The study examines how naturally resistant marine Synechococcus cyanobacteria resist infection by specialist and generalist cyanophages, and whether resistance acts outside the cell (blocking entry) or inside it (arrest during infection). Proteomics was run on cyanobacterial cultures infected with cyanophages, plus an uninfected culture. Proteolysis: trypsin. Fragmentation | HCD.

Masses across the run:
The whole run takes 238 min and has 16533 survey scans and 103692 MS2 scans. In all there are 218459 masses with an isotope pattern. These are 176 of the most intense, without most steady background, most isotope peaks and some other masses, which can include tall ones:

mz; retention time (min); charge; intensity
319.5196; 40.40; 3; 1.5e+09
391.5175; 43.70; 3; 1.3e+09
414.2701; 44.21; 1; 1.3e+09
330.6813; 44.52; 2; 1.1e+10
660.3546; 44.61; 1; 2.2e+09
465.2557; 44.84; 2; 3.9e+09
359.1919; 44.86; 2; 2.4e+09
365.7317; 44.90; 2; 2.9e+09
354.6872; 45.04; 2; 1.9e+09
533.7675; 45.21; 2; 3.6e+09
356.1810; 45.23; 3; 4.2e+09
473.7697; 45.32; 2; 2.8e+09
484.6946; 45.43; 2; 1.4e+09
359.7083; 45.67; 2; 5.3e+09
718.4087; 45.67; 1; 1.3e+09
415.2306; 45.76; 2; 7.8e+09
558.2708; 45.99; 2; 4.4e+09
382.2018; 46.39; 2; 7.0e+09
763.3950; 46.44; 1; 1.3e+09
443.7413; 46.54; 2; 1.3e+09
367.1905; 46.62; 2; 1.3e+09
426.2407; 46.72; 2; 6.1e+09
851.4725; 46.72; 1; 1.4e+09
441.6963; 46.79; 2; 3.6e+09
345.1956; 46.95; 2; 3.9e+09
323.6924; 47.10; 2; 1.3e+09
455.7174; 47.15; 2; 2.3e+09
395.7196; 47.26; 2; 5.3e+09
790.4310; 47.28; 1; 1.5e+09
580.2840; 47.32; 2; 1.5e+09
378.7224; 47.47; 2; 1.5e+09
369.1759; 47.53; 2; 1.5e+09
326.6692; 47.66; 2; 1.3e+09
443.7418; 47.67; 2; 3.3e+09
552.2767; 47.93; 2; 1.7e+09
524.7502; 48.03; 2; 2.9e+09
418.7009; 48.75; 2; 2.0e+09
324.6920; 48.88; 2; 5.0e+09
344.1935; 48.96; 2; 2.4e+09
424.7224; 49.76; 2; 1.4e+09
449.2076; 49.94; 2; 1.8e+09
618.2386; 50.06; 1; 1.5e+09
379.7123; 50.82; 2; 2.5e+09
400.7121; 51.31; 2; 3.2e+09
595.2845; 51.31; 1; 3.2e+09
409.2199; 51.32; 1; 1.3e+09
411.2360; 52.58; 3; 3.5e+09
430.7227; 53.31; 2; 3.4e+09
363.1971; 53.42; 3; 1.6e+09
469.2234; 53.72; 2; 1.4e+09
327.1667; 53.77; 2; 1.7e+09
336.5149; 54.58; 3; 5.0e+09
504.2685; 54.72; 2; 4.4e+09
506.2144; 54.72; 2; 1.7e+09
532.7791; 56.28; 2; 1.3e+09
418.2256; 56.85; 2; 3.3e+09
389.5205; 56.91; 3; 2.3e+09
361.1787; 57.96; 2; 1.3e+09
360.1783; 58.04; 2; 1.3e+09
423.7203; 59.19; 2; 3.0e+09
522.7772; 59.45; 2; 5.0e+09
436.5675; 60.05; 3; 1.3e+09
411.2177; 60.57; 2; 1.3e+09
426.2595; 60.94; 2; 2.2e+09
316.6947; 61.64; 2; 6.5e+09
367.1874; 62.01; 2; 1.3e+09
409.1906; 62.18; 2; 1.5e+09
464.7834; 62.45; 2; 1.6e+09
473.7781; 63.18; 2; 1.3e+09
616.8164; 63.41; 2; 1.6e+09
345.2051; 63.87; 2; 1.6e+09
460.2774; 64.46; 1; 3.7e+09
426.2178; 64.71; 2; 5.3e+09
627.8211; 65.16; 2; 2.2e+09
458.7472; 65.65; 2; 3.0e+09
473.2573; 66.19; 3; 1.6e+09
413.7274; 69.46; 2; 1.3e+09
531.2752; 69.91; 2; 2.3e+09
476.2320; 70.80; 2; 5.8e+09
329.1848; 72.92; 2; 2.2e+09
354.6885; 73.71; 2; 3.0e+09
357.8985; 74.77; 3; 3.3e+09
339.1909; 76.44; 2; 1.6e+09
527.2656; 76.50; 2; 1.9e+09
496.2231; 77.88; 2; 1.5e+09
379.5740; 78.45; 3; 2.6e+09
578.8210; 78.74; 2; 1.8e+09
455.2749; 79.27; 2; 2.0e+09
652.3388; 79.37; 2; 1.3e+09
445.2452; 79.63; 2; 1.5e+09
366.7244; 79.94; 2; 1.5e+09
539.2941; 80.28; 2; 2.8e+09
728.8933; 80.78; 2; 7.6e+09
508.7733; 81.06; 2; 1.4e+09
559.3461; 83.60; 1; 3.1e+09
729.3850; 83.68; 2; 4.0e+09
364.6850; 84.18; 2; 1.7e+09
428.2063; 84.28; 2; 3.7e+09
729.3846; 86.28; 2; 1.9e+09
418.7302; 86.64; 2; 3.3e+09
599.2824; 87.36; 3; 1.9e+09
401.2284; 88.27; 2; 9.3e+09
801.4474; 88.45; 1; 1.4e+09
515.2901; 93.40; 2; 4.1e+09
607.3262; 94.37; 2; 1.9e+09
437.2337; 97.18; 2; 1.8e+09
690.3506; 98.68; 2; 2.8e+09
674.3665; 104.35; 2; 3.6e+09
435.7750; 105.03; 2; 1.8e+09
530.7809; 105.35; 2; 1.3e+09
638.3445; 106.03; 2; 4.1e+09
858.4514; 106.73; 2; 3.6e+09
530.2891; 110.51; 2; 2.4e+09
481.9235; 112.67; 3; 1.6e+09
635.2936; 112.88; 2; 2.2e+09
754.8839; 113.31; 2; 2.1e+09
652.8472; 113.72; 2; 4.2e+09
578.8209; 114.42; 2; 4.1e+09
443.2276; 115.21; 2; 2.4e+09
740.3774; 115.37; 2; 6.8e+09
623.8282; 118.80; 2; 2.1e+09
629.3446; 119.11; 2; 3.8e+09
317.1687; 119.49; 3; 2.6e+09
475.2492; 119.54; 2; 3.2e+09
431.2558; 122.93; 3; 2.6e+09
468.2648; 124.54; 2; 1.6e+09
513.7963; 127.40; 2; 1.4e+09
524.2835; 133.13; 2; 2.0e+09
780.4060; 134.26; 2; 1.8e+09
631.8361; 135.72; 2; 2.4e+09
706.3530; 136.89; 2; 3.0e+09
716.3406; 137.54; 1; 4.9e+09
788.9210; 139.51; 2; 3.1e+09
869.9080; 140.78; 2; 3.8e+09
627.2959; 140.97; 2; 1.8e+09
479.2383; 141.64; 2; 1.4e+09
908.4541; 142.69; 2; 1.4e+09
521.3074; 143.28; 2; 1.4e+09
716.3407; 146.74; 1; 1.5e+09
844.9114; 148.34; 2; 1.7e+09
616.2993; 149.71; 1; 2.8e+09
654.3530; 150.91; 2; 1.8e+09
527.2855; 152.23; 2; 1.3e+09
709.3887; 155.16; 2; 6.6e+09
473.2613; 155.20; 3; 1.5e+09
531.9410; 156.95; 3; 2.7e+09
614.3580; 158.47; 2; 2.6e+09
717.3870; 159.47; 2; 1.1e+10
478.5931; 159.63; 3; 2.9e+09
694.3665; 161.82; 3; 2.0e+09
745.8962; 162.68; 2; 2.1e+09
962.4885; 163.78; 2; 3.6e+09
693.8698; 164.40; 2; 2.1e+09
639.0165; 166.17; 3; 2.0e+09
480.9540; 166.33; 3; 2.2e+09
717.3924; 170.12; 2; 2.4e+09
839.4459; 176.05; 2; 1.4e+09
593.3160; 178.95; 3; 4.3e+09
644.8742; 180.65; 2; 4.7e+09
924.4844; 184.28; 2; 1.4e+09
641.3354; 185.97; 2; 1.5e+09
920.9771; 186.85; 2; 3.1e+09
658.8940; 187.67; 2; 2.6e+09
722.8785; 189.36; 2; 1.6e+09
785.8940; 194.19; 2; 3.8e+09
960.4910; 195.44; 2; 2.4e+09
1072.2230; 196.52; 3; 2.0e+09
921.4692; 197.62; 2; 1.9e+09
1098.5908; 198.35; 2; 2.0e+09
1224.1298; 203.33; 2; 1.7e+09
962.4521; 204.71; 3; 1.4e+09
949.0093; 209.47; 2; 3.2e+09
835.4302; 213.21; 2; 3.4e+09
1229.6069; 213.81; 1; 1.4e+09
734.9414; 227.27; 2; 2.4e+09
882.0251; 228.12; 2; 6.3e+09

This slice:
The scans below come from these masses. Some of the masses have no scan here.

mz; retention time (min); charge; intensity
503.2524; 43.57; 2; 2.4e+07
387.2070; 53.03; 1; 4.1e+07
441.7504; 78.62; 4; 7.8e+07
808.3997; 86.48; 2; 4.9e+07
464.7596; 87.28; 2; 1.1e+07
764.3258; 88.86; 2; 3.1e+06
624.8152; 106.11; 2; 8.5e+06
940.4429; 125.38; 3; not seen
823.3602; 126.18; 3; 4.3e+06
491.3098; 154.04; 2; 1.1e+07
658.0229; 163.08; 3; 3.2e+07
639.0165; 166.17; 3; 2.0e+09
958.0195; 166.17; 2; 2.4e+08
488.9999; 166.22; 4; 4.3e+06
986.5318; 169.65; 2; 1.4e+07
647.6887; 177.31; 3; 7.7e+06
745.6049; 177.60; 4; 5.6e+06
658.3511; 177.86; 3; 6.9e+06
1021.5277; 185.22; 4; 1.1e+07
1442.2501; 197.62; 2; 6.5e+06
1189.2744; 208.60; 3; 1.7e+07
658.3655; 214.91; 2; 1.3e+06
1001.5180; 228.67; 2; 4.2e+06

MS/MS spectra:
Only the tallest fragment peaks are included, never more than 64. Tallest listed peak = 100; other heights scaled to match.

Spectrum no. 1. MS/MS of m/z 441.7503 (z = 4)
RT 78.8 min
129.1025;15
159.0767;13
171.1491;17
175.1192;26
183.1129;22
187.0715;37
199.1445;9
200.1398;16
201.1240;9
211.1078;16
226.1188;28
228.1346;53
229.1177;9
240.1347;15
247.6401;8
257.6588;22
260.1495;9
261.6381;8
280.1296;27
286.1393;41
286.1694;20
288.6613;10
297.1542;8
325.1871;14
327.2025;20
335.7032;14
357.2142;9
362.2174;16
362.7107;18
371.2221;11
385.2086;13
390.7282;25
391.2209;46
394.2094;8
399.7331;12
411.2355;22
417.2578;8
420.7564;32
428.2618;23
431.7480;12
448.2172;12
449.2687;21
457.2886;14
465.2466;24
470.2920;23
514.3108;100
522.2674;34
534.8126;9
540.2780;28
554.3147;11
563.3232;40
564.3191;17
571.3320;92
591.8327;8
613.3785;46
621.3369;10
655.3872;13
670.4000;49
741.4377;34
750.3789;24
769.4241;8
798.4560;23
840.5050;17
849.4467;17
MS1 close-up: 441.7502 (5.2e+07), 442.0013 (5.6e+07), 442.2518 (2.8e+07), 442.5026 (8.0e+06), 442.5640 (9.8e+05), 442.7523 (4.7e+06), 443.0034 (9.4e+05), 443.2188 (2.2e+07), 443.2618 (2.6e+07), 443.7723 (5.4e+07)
Proposed peptides:
- EKPQVGEVVQVGPGK(cam)R (70%)
Fragment annotation:
internal GE-CO: 159.08
internal VV-CO: 171.15
y(1): 175.12
internal GE: 187.07
internal VV: 199.14
internal QV-CO: 200.14
internal EV-CO: 201.12
internal EV-H2O: 211.11
internal PQ: 226.12
internal QV: 228.13
internal EV: 229.12
b(2)-H2O: 240.13
y(4)++: 257.66
internal VGE: 286.14
y(5)++: 286.17
internal PQV: 325.19
a(3): 327.20
y(6)++: 335.70
internal VGEV: 385.21
y(7)-NH3++: 391.22
y(7)++: 399.73
y(3): 417.26
y(8)++: 449.27
b(4)-H2O: 465.25
y(4): 514.31
y(10)++: 563.32
b(5)-H2O: 564.32
y(5): 571.33
y(11)++: 591.83
b(6)-H2O: 621.34
y(6): 670.40
b(7)-H2O: 750.38
y(7): 798.46
b(8)-H2O: 849.45

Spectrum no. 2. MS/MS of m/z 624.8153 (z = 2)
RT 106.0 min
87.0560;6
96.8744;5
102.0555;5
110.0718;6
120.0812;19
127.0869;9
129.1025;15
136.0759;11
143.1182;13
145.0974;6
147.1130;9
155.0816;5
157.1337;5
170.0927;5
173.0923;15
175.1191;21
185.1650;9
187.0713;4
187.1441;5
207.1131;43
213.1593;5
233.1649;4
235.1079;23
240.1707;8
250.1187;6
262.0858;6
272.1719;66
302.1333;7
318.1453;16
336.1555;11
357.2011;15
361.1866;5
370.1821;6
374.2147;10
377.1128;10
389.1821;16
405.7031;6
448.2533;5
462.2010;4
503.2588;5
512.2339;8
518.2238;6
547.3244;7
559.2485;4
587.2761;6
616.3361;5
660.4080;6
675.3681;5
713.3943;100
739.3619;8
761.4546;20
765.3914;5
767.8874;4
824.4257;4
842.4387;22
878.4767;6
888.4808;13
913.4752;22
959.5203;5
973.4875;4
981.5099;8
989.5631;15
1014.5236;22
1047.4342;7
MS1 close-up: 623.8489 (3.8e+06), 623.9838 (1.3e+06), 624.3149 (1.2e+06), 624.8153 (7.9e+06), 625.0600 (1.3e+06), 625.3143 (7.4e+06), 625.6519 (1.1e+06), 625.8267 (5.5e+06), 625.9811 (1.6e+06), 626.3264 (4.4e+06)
Proposed peptides:
- SFTAEPLEAQR (99%)
Fragment annotation:
immonium E: 102.06
immonium F: 120.08
internal TA-CO: 145.10
internal TA-H2O: 155.08
internal TA: 173.09
y(1): 175.12
a(2): 207.11
b(2): 235.11
internal TAE: 302.13
b(3)-H2O: 318.15
b(3): 336.16
y(6)++: 357.20
y(3): 374.21
b(4)-H2O: 389.18
y(4): 503.26
b(5)-H2O: 518.22
y(5): 616.34
y(6): 713.39
y(7)-H2O: 824.43
y(7): 842.44
y(8): 913.48
y(9): 1014.52

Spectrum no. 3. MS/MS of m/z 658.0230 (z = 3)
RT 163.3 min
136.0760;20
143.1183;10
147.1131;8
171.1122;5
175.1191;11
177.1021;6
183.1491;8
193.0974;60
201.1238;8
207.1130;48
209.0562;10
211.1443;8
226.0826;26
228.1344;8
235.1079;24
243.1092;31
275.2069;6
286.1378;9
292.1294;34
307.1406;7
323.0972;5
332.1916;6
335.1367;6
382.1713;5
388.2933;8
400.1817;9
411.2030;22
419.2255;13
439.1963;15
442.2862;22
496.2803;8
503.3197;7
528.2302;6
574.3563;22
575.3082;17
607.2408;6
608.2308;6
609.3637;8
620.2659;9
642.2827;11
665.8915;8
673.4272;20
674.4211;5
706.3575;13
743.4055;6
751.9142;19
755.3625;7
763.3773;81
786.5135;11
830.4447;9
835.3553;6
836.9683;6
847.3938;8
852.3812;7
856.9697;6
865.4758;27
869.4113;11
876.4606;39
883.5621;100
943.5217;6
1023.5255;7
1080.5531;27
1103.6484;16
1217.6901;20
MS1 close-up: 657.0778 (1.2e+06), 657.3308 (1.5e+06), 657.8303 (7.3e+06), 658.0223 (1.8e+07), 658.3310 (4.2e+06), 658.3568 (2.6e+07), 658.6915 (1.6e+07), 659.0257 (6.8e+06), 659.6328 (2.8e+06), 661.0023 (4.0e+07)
Proposed peptides: no reliable match

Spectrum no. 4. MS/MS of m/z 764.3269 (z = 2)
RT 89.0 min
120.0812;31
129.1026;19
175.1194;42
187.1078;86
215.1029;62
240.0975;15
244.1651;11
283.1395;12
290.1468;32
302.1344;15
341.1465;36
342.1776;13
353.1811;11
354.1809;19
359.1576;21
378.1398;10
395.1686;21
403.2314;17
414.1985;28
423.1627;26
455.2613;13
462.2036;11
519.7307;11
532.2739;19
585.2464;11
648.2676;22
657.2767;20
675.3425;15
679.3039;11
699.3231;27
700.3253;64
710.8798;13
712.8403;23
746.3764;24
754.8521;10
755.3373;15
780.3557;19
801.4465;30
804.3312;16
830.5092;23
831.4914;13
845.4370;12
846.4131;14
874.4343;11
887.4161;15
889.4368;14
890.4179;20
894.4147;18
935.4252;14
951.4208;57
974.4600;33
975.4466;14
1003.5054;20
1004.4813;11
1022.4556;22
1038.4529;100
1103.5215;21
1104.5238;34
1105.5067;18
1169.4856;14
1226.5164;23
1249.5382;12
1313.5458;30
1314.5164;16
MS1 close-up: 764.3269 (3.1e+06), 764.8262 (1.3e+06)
Proposed peptides:
- DVSGMSGNTM(ox)EIDR (99%)
Fragment annotation:
y(1): 175.12
a(2): 187.11
b(2): 215.10
y(2): 290.15
b(3): 302.13
b(4)-H2O: 341.15
b(4): 359.16
y(3): 403.23
y(9)++: 519.73
y(4): 532.27
y(10)++: 585.25
y(12)-H2O++: 648.27
y(12)++: 657.28
y(5): 679.30
y(6): 780.36
y(8): 951.42
y(9)-CH4SO: 974.46
y(9): 1038.45
y(10): 1169.49
y(11): 1226.52
y(12): 1313.55

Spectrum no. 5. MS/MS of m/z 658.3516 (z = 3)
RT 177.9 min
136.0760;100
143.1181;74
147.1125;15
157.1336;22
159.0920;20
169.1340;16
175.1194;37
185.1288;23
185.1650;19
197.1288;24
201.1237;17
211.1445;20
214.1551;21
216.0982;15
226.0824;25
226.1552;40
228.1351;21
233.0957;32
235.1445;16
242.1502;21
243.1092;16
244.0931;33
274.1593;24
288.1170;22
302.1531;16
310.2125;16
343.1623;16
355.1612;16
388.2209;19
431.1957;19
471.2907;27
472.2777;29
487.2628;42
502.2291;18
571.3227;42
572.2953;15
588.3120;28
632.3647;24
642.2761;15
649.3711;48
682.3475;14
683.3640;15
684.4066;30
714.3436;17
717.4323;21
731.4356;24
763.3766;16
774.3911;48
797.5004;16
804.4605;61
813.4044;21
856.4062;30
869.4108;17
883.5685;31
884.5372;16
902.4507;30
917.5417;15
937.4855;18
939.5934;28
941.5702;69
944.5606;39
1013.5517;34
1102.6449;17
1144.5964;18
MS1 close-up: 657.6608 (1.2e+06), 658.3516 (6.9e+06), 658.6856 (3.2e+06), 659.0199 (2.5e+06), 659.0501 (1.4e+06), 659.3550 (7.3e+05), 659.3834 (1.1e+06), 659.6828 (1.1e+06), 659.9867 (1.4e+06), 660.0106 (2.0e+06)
Proposed peptides:
- NQGGLGDINYPLVADLK(cm)K (35%)
Fragment annotation:
immonium Y: 136.08
y(1): 147.11
b(2)-NH3: 226.08
b(2): 243.11
y(8)++: 471.29
y(5): 632.36
b(7): 642.28
y(6): 731.44
b(9): 869.41
y(8): 941.57

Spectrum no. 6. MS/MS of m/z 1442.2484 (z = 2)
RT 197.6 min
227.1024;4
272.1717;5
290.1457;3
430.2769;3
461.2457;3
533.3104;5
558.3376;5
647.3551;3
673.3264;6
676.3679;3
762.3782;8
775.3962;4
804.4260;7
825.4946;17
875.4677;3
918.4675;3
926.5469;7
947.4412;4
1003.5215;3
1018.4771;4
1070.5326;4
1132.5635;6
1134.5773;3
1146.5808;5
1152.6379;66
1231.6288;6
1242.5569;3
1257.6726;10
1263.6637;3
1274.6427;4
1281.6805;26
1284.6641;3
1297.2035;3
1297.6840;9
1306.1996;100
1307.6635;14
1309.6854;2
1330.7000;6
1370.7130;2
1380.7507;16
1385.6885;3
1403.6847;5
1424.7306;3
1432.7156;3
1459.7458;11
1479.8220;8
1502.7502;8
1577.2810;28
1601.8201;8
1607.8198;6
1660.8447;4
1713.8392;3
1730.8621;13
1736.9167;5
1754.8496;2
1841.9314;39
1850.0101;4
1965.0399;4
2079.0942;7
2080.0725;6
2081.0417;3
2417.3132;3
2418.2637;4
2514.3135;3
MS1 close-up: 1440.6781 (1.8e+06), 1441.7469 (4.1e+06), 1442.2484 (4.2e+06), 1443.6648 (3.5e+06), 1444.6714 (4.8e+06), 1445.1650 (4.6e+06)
Proposed peptides:
- AAEPPPLQNDLQEVVEPETPAVQAALR isolated at M+1 (99%)
Fragment annotation:
internal EP: 227.10
y(4): 430.28
internal PPPLQ: 533.31
y(5): 558.34
internal PPPLQN: 647.36
b(7): 676.37
b(8): 804.43
y(8): 825.49
b(9): 918.47
y(9): 926.55
b(11): 1146.58
y(11): 1152.64
y(23)++: 1257.67
y(12)-H2O: 1263.66
b(12): 1274.64
y(12): 1281.68
y(24)-NH3++: 1297.68
y(24)++: 1306.20
y(25)++: 1370.71
y(13): 1380.75
b(13): 1403.68
y(14): 1479.82
b(14): 1502.75
b(15): 1601.82
b(16)-NH3: 1713.84
b(16): 1730.86
y(16): 1736.92
y(17): 1850.01
y(18): 1965.04
y(19): 2079.09
y(23): 2514.31

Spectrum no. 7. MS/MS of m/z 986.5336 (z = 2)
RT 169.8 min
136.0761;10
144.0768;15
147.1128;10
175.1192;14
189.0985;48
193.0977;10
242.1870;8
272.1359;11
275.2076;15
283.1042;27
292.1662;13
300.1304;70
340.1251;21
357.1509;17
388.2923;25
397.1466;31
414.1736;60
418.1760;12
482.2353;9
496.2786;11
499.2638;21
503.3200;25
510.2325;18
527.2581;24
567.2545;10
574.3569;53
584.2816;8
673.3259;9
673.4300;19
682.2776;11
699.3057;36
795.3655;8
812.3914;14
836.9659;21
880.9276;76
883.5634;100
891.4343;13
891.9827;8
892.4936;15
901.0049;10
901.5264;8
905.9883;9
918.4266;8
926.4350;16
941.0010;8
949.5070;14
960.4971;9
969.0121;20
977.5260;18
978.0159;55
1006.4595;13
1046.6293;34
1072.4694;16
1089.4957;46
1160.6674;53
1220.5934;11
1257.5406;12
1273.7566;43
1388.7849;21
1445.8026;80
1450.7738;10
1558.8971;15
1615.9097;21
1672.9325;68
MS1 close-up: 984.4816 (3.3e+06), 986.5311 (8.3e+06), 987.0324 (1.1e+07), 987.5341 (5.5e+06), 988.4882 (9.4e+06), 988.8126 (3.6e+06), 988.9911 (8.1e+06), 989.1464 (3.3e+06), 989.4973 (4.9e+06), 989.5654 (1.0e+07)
Proposed peptides: not identified

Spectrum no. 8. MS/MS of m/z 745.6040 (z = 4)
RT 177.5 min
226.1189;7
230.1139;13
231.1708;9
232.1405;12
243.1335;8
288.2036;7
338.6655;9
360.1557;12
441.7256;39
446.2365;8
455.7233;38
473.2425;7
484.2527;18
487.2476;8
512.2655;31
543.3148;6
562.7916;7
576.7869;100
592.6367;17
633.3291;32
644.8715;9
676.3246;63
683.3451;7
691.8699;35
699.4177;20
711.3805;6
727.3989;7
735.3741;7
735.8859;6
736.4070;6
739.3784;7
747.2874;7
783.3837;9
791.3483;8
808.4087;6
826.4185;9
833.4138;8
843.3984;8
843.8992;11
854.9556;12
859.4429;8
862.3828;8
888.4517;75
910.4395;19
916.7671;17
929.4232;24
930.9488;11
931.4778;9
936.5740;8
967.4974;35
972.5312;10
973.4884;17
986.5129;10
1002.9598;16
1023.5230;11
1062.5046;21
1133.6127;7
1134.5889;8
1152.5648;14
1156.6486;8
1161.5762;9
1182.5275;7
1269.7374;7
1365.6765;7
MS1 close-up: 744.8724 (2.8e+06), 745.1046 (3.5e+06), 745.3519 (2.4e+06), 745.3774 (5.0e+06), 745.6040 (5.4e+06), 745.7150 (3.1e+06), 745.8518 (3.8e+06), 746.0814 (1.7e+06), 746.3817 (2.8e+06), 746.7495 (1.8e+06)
Proposed peptides:
- TQQRPQSFFGDGC(cam)VAHVSLADPFC(cam)PR isolated at M+2 (90%)
Fragment annotation:
b(2): 230.11
y(5)++: 338.67
internal DPF: 360.16
b(8)++: 487.25
y(5): 676.32
b(6): 739.38
y(6): 791.35
b(7)-H2O: 808.41
b(7): 826.42
y(15)++: 843.40
y(15)++ M+1: 843.90
y(7): 862.38
y(24)+++: 916.77
y(17)++: 929.42
b(8): 973.49
y(18)++: 1002.96
y(9): 1062.50
y(10): 1161.58

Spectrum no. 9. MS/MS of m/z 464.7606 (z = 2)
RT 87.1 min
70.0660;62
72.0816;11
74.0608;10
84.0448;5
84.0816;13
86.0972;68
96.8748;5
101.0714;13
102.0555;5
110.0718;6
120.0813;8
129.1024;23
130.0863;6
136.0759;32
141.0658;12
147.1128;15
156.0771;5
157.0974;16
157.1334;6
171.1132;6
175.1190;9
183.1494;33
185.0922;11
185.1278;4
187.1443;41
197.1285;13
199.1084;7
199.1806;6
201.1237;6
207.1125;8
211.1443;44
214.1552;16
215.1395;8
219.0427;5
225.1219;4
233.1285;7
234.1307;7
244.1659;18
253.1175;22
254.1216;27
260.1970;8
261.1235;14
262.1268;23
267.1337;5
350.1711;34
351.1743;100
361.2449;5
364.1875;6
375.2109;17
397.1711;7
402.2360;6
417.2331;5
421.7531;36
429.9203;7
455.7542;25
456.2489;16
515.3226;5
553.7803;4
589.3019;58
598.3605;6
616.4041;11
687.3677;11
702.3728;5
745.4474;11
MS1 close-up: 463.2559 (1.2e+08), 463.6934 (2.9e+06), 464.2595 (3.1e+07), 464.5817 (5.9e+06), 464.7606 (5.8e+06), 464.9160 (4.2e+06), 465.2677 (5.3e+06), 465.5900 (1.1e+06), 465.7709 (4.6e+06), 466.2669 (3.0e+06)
Proposed peptides:
- QLGDLSAPK (99%)
Fragment annotation:
immonium P: 70.07
immonium Q-NH3: 84.04
immonium K-NH3: 84.08
immonium L/I: 86.10
a(1): 101.07
y(1)-H2O: 129.10
y(1)-NH3: 130.09
y(1): 147.11
a(2): 214.16
b(2)-NH3: 225.12
y(2): 244.17
b(4)-NH3: 397.17
y(4): 402.24
p-H2O++: 455.75
p-NH3++: 456.25
y(5): 515.32
y(7): 687.37

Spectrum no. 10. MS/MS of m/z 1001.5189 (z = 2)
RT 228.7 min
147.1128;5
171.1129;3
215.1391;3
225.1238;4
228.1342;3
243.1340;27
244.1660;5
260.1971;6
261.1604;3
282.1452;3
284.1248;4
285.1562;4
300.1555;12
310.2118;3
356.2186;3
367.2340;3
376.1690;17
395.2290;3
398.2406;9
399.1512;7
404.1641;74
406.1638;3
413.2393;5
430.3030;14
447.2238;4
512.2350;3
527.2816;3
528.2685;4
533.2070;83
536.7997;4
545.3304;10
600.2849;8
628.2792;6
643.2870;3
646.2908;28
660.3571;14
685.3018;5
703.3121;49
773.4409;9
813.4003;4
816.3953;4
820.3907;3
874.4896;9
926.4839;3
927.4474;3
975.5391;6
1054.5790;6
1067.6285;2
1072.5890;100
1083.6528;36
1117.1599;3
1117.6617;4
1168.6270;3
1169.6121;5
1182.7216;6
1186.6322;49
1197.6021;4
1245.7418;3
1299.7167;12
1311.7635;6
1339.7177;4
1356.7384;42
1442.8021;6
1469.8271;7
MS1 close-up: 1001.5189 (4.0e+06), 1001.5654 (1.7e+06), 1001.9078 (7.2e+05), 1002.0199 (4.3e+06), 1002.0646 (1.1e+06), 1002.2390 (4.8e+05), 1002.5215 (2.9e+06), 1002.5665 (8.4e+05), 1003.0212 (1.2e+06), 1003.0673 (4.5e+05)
Proposed peptides:
- C(pyrocam)FIELGLNPTTLDDGLLK (70%)
Fragment annotation:
y(1): 147.11
internal LG: 171.11
internal TL: 215.14
internal IE-H2O: 225.12
internal LN: 228.13
internal IE: 243.13
y(2): 260.20
internal FI: 261.16
internal ELG-H2O: 282.15
internal GLN: 285.16
internal ELG: 300.16
internal IEL: 356.22
a(3): 376.17
internal LGLN: 398.24
b(3): 404.16
internal IELG: 413.24
y(4): 430.30
internal PTTLD: 528.27
b(4): 533.21
y(10)++: 536.80
y(5): 545.33
b(5)-H2O: 628.28
b(5): 646.29
y(6): 660.36
b(6)-H2O: 685.30
b(6): 703.31
y(7): 773.44
b(7): 816.40
y(8): 874.49
y(9): 975.54
y(10)-H2O: 1054.58
y(10): 1072.59
y(11)-H2O: 1168.63
y(11)-NH3: 1169.61
y(11): 1186.63
y(12): 1299.72
y(13)-NH3: 1339.72
y(13): 1356.74
y(14): 1469.83

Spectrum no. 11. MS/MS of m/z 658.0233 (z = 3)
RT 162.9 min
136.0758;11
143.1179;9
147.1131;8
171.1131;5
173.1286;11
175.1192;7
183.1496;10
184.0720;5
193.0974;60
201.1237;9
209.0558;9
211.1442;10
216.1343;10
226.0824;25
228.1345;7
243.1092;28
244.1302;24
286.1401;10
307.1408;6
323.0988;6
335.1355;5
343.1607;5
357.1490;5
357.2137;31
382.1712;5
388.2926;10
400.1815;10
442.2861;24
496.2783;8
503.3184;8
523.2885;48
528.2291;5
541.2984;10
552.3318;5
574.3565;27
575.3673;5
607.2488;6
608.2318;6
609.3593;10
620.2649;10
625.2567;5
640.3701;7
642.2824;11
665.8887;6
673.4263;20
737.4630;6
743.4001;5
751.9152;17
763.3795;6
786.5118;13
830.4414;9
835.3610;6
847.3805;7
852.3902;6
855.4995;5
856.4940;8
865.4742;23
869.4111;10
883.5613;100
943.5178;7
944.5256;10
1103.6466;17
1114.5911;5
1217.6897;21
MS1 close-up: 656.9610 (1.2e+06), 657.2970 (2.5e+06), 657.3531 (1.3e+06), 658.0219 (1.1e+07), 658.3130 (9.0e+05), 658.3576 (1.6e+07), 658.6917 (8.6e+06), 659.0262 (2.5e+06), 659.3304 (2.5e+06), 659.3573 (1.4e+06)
Proposed peptides: no reliable match

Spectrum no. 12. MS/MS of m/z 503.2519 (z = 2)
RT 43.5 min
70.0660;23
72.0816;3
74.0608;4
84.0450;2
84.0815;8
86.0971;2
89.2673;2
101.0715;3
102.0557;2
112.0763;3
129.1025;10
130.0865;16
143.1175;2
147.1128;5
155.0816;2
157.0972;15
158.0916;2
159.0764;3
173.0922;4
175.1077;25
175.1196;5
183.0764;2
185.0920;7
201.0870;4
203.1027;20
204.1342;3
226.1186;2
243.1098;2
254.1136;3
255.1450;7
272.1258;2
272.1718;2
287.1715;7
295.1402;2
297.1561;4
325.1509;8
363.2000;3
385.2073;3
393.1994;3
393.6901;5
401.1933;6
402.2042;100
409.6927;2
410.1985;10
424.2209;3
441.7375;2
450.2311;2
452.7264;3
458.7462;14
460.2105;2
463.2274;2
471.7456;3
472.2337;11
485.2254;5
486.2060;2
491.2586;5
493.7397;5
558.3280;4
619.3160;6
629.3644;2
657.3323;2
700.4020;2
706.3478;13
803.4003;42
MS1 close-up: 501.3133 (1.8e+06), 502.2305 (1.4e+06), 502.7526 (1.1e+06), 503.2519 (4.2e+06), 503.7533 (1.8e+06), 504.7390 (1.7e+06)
Proposed peptides:
- TTPSQQSTR (99%)
Fragment annotation:
immonium P: 70.07
a(1): 74.06
immonium Q-NH3: 84.05
immonium Q: 101.07
y(1)-NH3: 158.09
a(2): 175.11
y(1): 175.12
b(2)-H2O: 185.09
b(2): 203.10
y(3): 363.20
y(7)-H2O++: 393.20
y(7)-NH3++: 393.69
y(7)++: 402.20
y(8)++: 452.73
y(4): 491.26
y(5): 619.32
y(6): 706.35
y(7): 803.40

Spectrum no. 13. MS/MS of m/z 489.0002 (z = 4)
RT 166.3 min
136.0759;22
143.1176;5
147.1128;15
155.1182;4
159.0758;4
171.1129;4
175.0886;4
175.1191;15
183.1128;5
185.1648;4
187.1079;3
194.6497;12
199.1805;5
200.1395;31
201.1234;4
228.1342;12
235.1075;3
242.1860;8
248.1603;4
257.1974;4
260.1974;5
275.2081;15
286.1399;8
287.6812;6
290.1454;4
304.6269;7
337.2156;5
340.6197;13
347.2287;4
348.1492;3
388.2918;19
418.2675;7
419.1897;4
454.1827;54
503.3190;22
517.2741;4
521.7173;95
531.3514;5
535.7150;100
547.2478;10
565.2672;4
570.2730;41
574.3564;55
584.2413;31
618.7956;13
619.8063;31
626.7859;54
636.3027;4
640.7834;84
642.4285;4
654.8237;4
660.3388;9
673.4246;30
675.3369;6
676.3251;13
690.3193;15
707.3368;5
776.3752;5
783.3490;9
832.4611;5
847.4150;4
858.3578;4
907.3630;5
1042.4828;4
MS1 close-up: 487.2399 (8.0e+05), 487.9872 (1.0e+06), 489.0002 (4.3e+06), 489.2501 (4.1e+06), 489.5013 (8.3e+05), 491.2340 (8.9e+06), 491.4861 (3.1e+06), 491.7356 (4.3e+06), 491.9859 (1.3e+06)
Proposed peptides:
- NQGGLGDINYPLVADLKK, carrying a calcium ion in place of two protons (+37.947 Da) at an undetermined site (40%)
Fragment annotation:
immonium Y: 136.08
y(1): 147.11
y(3)++: 194.65
internal GGL: 228.13
y(2)-H2O: 257.20
y(2): 275.21
internal VAD: 286.14
y(5)++: 287.68
y(6)++: 337.22
y(3): 388.29
y(4): 503.32
y(5): 574.36
y(6): 673.42
b(9): 907.36

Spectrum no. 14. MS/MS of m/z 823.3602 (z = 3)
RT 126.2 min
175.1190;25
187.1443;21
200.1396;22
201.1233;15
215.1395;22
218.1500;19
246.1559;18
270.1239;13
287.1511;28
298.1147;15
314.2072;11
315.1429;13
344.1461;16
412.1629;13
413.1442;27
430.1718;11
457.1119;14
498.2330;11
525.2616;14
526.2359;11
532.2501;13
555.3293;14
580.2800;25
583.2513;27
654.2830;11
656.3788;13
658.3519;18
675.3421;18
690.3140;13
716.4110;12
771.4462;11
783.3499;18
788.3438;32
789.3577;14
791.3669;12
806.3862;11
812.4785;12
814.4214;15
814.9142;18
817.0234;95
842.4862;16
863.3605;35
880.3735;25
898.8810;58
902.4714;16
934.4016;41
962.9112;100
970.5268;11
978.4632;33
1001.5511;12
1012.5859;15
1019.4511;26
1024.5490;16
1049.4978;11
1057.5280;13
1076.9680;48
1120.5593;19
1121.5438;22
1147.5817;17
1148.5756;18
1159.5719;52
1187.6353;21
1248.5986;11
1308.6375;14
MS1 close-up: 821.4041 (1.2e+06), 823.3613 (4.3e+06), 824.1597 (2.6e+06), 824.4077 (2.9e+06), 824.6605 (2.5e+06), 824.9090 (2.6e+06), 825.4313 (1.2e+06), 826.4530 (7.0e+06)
Proposed peptides:
- QWDLGAAC(cam)SDDC(cam)SVQVDRGEAK isolated at M+1 (99%)
Fragment annotation:
y(2)-H2O: 200.14
y(2)-NH3: 201.12
y(2): 218.15
a(2): 287.15
b(2)-NH3: 298.11
b(2): 315.14
b(3)-H2O: 412.16
b(3)-NH3: 413.14
b(3): 430.17
b(4)-NH3: 526.24
b(5)-NH3: 583.25
b(6)-NH3: 654.28
y(6): 675.34
y(14)++: 783.35
p-H2O+++: 817.02
y(15)++: 863.36
y(16)++: 898.88
y(8): 902.47
y(17)++: 934.40
y(18)++: 962.91
y(19)++: 1019.45
y(20)++: 1076.97
y(11): 1248.60

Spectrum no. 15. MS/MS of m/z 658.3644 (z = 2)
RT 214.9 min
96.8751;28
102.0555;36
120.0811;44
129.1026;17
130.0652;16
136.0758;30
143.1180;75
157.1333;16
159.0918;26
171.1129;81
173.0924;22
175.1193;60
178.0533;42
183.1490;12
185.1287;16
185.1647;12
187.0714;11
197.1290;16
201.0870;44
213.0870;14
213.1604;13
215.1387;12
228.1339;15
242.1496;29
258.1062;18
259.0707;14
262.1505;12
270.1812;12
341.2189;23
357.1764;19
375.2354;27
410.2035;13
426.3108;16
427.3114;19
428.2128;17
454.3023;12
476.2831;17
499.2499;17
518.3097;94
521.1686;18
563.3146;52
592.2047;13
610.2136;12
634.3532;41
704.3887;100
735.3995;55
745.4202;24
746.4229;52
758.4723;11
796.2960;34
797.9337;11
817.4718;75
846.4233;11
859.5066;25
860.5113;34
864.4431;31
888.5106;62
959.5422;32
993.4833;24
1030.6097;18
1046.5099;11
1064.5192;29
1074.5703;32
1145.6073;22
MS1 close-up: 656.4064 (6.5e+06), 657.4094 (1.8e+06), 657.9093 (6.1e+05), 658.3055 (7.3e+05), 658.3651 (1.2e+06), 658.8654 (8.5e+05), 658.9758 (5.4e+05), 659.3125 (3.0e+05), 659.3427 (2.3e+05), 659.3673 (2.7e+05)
Proposed peptides:
- GLADAALWPFVR (99%)
Fragment annotation:
immonium F: 120.08
a(2): 143.12
internal LA-CO: 157.13
immonium W: 159.09
b(2): 171.11
y(1): 175.12
internal LA: 185.13
internal AD: 187.07
b(3): 242.15
internal ADA: 258.11
b(4): 357.18
b(5)-H2O: 410.20
b(5): 428.21
b(6): 499.25
y(4): 518.31
y(5): 704.39
y(6): 817.47
y(7): 888.51
y(8): 959.54
y(9): 1074.57
y(10): 1145.61

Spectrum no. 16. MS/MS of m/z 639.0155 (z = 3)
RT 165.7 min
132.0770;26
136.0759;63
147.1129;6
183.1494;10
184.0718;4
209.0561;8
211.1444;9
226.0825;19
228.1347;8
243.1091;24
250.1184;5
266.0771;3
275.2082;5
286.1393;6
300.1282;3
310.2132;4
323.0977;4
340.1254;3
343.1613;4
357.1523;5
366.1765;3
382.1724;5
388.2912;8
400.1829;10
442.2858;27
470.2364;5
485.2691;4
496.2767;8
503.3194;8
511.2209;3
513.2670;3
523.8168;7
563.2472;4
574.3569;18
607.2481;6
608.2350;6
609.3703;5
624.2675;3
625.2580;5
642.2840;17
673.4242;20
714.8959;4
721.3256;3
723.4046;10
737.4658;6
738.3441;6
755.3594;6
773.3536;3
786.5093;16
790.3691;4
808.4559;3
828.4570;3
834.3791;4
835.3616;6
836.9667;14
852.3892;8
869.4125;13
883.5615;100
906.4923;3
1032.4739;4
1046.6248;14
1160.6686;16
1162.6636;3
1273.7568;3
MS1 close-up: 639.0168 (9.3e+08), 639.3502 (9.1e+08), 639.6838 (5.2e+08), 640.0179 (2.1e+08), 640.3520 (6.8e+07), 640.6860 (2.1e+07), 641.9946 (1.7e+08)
Proposed peptides:
- NQGGLGDINYPLVADLKK (99%)
Fragment annotation:
immonium Y: 136.08
y(1): 147.11
internal PL-CO: 183.15
internal PL: 211.14
b(2)-NH3: 226.08
internal IN: 228.13
b(2): 243.11
y(2): 275.21
internal LGD: 286.14
b(3): 300.13
internal PLV: 310.21
b(4)-NH3: 340.13
internal DIN: 343.16
b(4): 357.15
y(3): 388.29
internal GDIN: 400.18
y(8)++: 442.29
b(5): 470.24
internal PLVAD: 496.28
y(4): 503.32
y(9)++: 523.82
y(5): 574.36
b(7)-NH3: 625.26
b(7): 642.28
y(6): 673.42
y(13)-NH3++: 714.90
y(13)++: 723.40
b(8)-NH3: 738.34
y(7): 786.51
y(15)++: 808.46
y(16)-NH3++: 828.46
y(16)++: 836.97
b(9)-NH3: 852.39
b(9): 869.41
y(8): 883.56
b(10): 1032.47
y(9): 1046.62
y(10): 1160.67
y(11): 1273.76

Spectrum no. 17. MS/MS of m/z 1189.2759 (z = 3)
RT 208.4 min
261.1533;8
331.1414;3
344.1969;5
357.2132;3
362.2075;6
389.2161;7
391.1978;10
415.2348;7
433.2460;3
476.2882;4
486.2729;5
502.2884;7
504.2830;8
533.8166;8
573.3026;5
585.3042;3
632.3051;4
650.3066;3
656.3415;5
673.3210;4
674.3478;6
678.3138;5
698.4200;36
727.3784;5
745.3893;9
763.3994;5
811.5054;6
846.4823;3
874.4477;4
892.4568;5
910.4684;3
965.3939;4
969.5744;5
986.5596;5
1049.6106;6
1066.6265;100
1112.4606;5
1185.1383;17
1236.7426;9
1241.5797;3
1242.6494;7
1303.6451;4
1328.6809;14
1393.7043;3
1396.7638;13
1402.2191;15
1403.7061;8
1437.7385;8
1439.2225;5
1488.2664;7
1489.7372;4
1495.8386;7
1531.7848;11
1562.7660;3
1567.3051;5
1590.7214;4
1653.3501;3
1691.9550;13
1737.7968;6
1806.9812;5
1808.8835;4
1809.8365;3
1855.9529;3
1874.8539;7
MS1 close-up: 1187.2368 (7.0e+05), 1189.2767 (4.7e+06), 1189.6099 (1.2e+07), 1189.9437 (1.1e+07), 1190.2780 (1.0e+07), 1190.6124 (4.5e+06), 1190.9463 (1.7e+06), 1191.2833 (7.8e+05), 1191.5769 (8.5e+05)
Proposed peptides:
- IFTAASTAFGDDPNTHIDPVVC(cam)GLPGTLPVLNQK (99%)
Fragment annotation:
internal C(cam)GL: 331.14
b(3)-H2O: 344.20
b(3): 362.21
y(3): 389.22
internal FTAA: 391.20
b(4)-H2O: 415.23
b(4): 433.25
y(9)-H2O++: 476.29
b(5)-H2O: 486.27
b(5): 504.28
y(10)++: 533.82
b(6)-H2O: 573.30
b(7)-H2O: 674.35
y(6): 698.42
b(8)-H2O: 745.39
b(8): 763.40
y(7): 811.51
y(16)++: 846.48
b(9)-H2O: 892.46
b(9): 910.47
y(9): 969.57
y(10)-NH3: 1049.61
y(10): 1066.63
y(22)++: 1185.14
y(12): 1236.74
b(24)-H2O++: 1241.58
y(23)++: 1242.65
y(25)++: 1328.68
y(26)-NH3++: 1393.70
y(13): 1396.76
y(26)++: 1402.22
y(27)++: 1437.74
y(28)++: 1488.27
y(14): 1495.84
y(29)++: 1531.78
y(30)++: 1567.31
y(32)++: 1653.35
y(16): 1691.96
y(17): 1806.98
b(18): 1874.85

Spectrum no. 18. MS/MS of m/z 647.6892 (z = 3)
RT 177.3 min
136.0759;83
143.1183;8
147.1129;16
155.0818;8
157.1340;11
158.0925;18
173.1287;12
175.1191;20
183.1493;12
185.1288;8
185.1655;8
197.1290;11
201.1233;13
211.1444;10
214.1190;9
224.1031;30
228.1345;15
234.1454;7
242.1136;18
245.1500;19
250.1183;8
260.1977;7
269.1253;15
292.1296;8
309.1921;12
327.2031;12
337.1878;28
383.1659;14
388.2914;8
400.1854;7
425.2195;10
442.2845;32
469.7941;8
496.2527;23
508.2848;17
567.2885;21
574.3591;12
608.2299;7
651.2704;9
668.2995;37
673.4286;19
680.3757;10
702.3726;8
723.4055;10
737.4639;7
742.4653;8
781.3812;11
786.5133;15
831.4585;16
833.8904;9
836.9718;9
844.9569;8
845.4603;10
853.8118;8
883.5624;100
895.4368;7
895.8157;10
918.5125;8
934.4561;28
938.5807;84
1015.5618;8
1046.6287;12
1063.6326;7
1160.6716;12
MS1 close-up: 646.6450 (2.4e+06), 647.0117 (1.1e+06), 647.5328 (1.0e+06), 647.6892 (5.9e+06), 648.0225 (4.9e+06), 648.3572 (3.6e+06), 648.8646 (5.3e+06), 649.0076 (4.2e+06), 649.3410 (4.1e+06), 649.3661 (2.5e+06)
Compared with scan 16, the neutral mass is about 26.02 Da heavier. The peaks in common include scan 16's y(6), y(7), y(8), y(8)++, y(9), y(10), y(13)++ and y(16)++. Shifted by that mass: scan 16's b(2) to 269.13, b(4) to 383.17, b(5) to 496.25, b(7) to 668.30, b(9) to 895.44.
Proposed peptides:
- (+26)-NQGGLGDINYPLVADLKK (90%)
Fragment annotation:
immonium Y: 136.08
y(1): 147.11
internal PL-CO: 183.15
internal PL: 211.14
internal IN: 228.13
b(2): 269.13
b(4): 383.17
y(3): 388.29
internal GDIN: 400.19
y(8)++: 442.28
b(5): 496.25
y(5): 574.36
b(7)-NH3: 651.27
b(7): 668.30
y(6): 673.43
y(13)++: 723.41
b(8): 781.38
y(7): 786.51
y(16)++: 836.97
y(8): 883.56
b(9): 895.44
y(9): 1046.63
y(10): 1160.67

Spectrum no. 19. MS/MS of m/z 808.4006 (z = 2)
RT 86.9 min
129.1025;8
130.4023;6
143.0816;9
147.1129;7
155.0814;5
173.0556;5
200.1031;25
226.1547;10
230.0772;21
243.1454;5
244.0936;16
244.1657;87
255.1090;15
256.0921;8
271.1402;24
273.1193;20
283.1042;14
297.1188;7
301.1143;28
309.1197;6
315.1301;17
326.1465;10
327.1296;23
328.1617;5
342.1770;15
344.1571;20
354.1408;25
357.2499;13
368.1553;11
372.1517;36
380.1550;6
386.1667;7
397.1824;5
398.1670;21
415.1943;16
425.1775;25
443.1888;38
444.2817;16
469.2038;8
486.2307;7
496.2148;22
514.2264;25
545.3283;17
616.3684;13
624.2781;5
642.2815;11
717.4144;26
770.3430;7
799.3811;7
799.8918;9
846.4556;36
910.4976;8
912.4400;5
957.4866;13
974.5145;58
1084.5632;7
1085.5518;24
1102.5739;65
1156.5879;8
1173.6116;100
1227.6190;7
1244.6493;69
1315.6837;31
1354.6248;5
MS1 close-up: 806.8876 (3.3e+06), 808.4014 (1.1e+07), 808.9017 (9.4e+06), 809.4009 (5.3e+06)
Proposed peptides:
- GDGAAAAQQETATSLPK (99%)
Fragment annotation:
y(1)-H2O: 129.10
internal AA: 143.08
y(1): 147.11
b(2): 173.06
internal AQ: 200.10
y(2)-H2O: 226.15
b(3): 230.08
internal DGA: 244.09
y(2): 244.17
internal AAQ: 271.14
a(4): 273.12
b(4)-H2O: 283.10
b(4): 301.11
internal DGAA: 315.13
internal AQQ: 328.16
internal AAAQ: 342.18
a(5): 344.16
b(5)-H2O: 354.14
y(3): 357.25
internal QQE-H2O: 368.16
b(5): 372.15
internal QQE: 386.17
a(6): 415.19
b(6)-H2O: 425.18
b(6): 443.19
y(4): 444.28
a(7): 486.23
b(7)-H2O: 496.21
b(7): 514.23
y(5): 545.33
y(6): 616.37
b(8)-H2O: 624.28
b(8): 642.28
y(7): 717.41
b(9): 770.34
p-NH3++: 799.89
y(8): 846.46
y(9)-NH3: 957.49
y(9): 974.51
y(10)-H2O: 1084.56
y(10)-NH3: 1085.55
y(10): 1102.57
y(11)-NH3: 1156.59
y(11): 1173.61
y(12)-NH3: 1227.62
y(12): 1244.65
y(13): 1315.68
b(15)-H2O: 1354.62

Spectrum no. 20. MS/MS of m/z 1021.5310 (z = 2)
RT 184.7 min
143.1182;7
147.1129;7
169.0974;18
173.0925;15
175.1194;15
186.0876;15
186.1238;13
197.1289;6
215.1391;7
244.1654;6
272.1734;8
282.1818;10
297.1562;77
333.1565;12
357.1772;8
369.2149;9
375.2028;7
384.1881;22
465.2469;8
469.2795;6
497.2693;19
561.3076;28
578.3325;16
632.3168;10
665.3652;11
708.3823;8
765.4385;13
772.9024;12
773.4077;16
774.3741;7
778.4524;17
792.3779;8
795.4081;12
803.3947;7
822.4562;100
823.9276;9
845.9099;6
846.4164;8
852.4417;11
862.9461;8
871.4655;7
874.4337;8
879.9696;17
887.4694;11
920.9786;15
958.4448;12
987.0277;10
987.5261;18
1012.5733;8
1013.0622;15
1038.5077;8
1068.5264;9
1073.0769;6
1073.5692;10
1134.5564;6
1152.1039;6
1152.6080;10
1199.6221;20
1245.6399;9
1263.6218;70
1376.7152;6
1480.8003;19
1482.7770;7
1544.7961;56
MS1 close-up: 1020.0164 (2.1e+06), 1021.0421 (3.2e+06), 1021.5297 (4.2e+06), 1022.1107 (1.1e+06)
Proposed peptides:
- ISPAQPALPQGWSFPVM(ox)AK isolated at M+1 (95%)
Fragment annotation:
y(1): 147.11
internal PAL: 282.18
internal PAQ: 297.16
b(4): 369.21
internal SPAQ: 384.19
internal PAQPA: 465.25
a(5): 469.28
b(5): 497.27
y(5): 561.31
internal PAQPAL: 578.33
y(11)++: 632.32
b(7): 665.37
y(6): 708.38
y(14)++: 772.90
y(14)++ M+1: 773.41
b(8): 778.45
y(7): 795.41
y(17)++: 920.98
y(9): 1038.51
y(11)-CH4SO: 1199.62
y(11): 1263.62
y(12): 1376.72
y(14)-CH4SO: 1480.80
y(14): 1544.80

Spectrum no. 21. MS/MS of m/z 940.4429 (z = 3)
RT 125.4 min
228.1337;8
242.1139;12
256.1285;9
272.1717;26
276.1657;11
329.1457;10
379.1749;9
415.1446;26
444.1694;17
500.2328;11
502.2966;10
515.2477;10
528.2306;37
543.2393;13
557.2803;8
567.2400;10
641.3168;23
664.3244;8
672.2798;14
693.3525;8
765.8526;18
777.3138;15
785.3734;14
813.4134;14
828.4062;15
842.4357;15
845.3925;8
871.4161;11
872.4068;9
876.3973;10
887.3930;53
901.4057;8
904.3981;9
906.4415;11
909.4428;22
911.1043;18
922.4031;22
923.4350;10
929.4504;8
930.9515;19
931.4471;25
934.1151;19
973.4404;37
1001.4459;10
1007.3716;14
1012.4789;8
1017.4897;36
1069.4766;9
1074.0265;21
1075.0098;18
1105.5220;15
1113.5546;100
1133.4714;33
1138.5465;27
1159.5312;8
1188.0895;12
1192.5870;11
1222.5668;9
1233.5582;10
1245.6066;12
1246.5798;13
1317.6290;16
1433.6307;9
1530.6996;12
Proposed peptides:
- SPGSDVELSETTTESK(cm)PSSPQDLVDR (70%)
Fragment annotation:
b(3): 242.11
b(4): 329.15
b(5): 444.17
y(9)-NH3++: 500.23
y(4): 502.30
a(6): 515.25
b(6): 543.24
y(10)++: 557.28
y(11)-H2O++: 641.32
b(7): 672.28
b(8): 785.37
y(7): 842.44
b(9): 872.41
y(8): 929.45
b(10): 1001.45
y(10): 1113.55
b(22)++: 1159.53
b(14): 1433.63

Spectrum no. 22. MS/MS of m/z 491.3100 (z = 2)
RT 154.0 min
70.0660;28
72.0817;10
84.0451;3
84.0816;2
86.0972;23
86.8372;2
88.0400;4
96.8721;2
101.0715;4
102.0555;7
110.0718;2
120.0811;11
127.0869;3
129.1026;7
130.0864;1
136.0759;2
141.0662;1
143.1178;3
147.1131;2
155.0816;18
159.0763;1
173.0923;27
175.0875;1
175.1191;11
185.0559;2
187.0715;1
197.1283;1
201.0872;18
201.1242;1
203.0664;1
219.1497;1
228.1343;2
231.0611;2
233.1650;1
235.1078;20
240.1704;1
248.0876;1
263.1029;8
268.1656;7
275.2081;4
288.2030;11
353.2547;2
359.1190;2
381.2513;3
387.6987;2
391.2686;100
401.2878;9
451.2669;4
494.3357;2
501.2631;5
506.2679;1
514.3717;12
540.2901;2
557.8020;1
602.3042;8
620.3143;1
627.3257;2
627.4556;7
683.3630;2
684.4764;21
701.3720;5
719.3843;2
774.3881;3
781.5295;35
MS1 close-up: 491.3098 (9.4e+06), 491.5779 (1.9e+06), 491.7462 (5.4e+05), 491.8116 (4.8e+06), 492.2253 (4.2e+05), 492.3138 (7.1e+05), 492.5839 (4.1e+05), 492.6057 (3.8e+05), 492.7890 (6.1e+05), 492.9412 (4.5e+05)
Proposed peptides:
- AEPGLLLIR (99%)
Fragment annotation:
immonium P: 70.07
immonium E-H2O: 84.05
immonium L/I: 86.10
immonium E: 102.06
internal PG-CO: 127.09
internal PG: 155.08
a(2): 173.09
y(1): 175.12
b(2): 201.09
internal PGL: 268.17
y(2): 288.20
internal PGLL: 381.25
y(7)++: 391.27
y(3): 401.29
internal PGLLL: 494.34
y(4): 514.37
y(5): 627.46
y(6): 684.48
y(7): 781.53

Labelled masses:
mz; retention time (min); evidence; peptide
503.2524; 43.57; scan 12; TTPSQQSTR
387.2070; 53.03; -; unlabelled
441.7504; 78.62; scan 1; EKPQVGEVVQVGPGK(cam)R (uncertain)
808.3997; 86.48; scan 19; GDGAAAAQQETATSLPK
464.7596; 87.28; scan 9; QLGDLSAPK
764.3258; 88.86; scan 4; DVSGMSGNTM(ox)EIDR
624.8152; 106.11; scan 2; SFTAEPLEAQR
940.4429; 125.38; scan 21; SPGSDVELSETTTESK(cm)PSSPQDLVDR (uncertain)
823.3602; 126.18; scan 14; QWDLGAAC(cam)SDDC(cam)SVQVDRGEAK isolated at M+1
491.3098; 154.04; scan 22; AEPGLLLIR
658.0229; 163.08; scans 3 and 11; unlabelled
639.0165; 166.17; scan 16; NQGGLGDINYPLVADLKK
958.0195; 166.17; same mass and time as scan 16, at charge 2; NQGGLGDINYPLVADLKK
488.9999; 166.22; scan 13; NQGGLGDINYPLVADLKK and a calcium ion in place of two protons (+37.947 Da), position not fixed by the fragments (only a guess)
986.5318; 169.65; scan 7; unlabelled
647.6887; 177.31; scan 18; (+26)-NQGGLGDINYPLVADLKK
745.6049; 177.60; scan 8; TQQRPQSFFGDGC(cam)VAHVSLADPFC(cam)PR isolated at M+2
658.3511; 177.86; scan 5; NQGGLGDINYPLVADLK(cm)K (only a guess)
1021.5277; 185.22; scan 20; ISPAQPALPQGWSFPVM(ox)AK isolated at M+1
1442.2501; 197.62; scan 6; AAEPPPLQNDLQEVVEPETPAVQAALR isolated at M+1
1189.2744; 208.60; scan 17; IFTAASTAFGDDPNTHIDPVVC(cam)GLPGTLPVLNQK
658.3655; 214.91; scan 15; GLADAALWPFVR
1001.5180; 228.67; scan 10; C(pyrocam)FIELGLNPTTLDDGLLK (uncertain)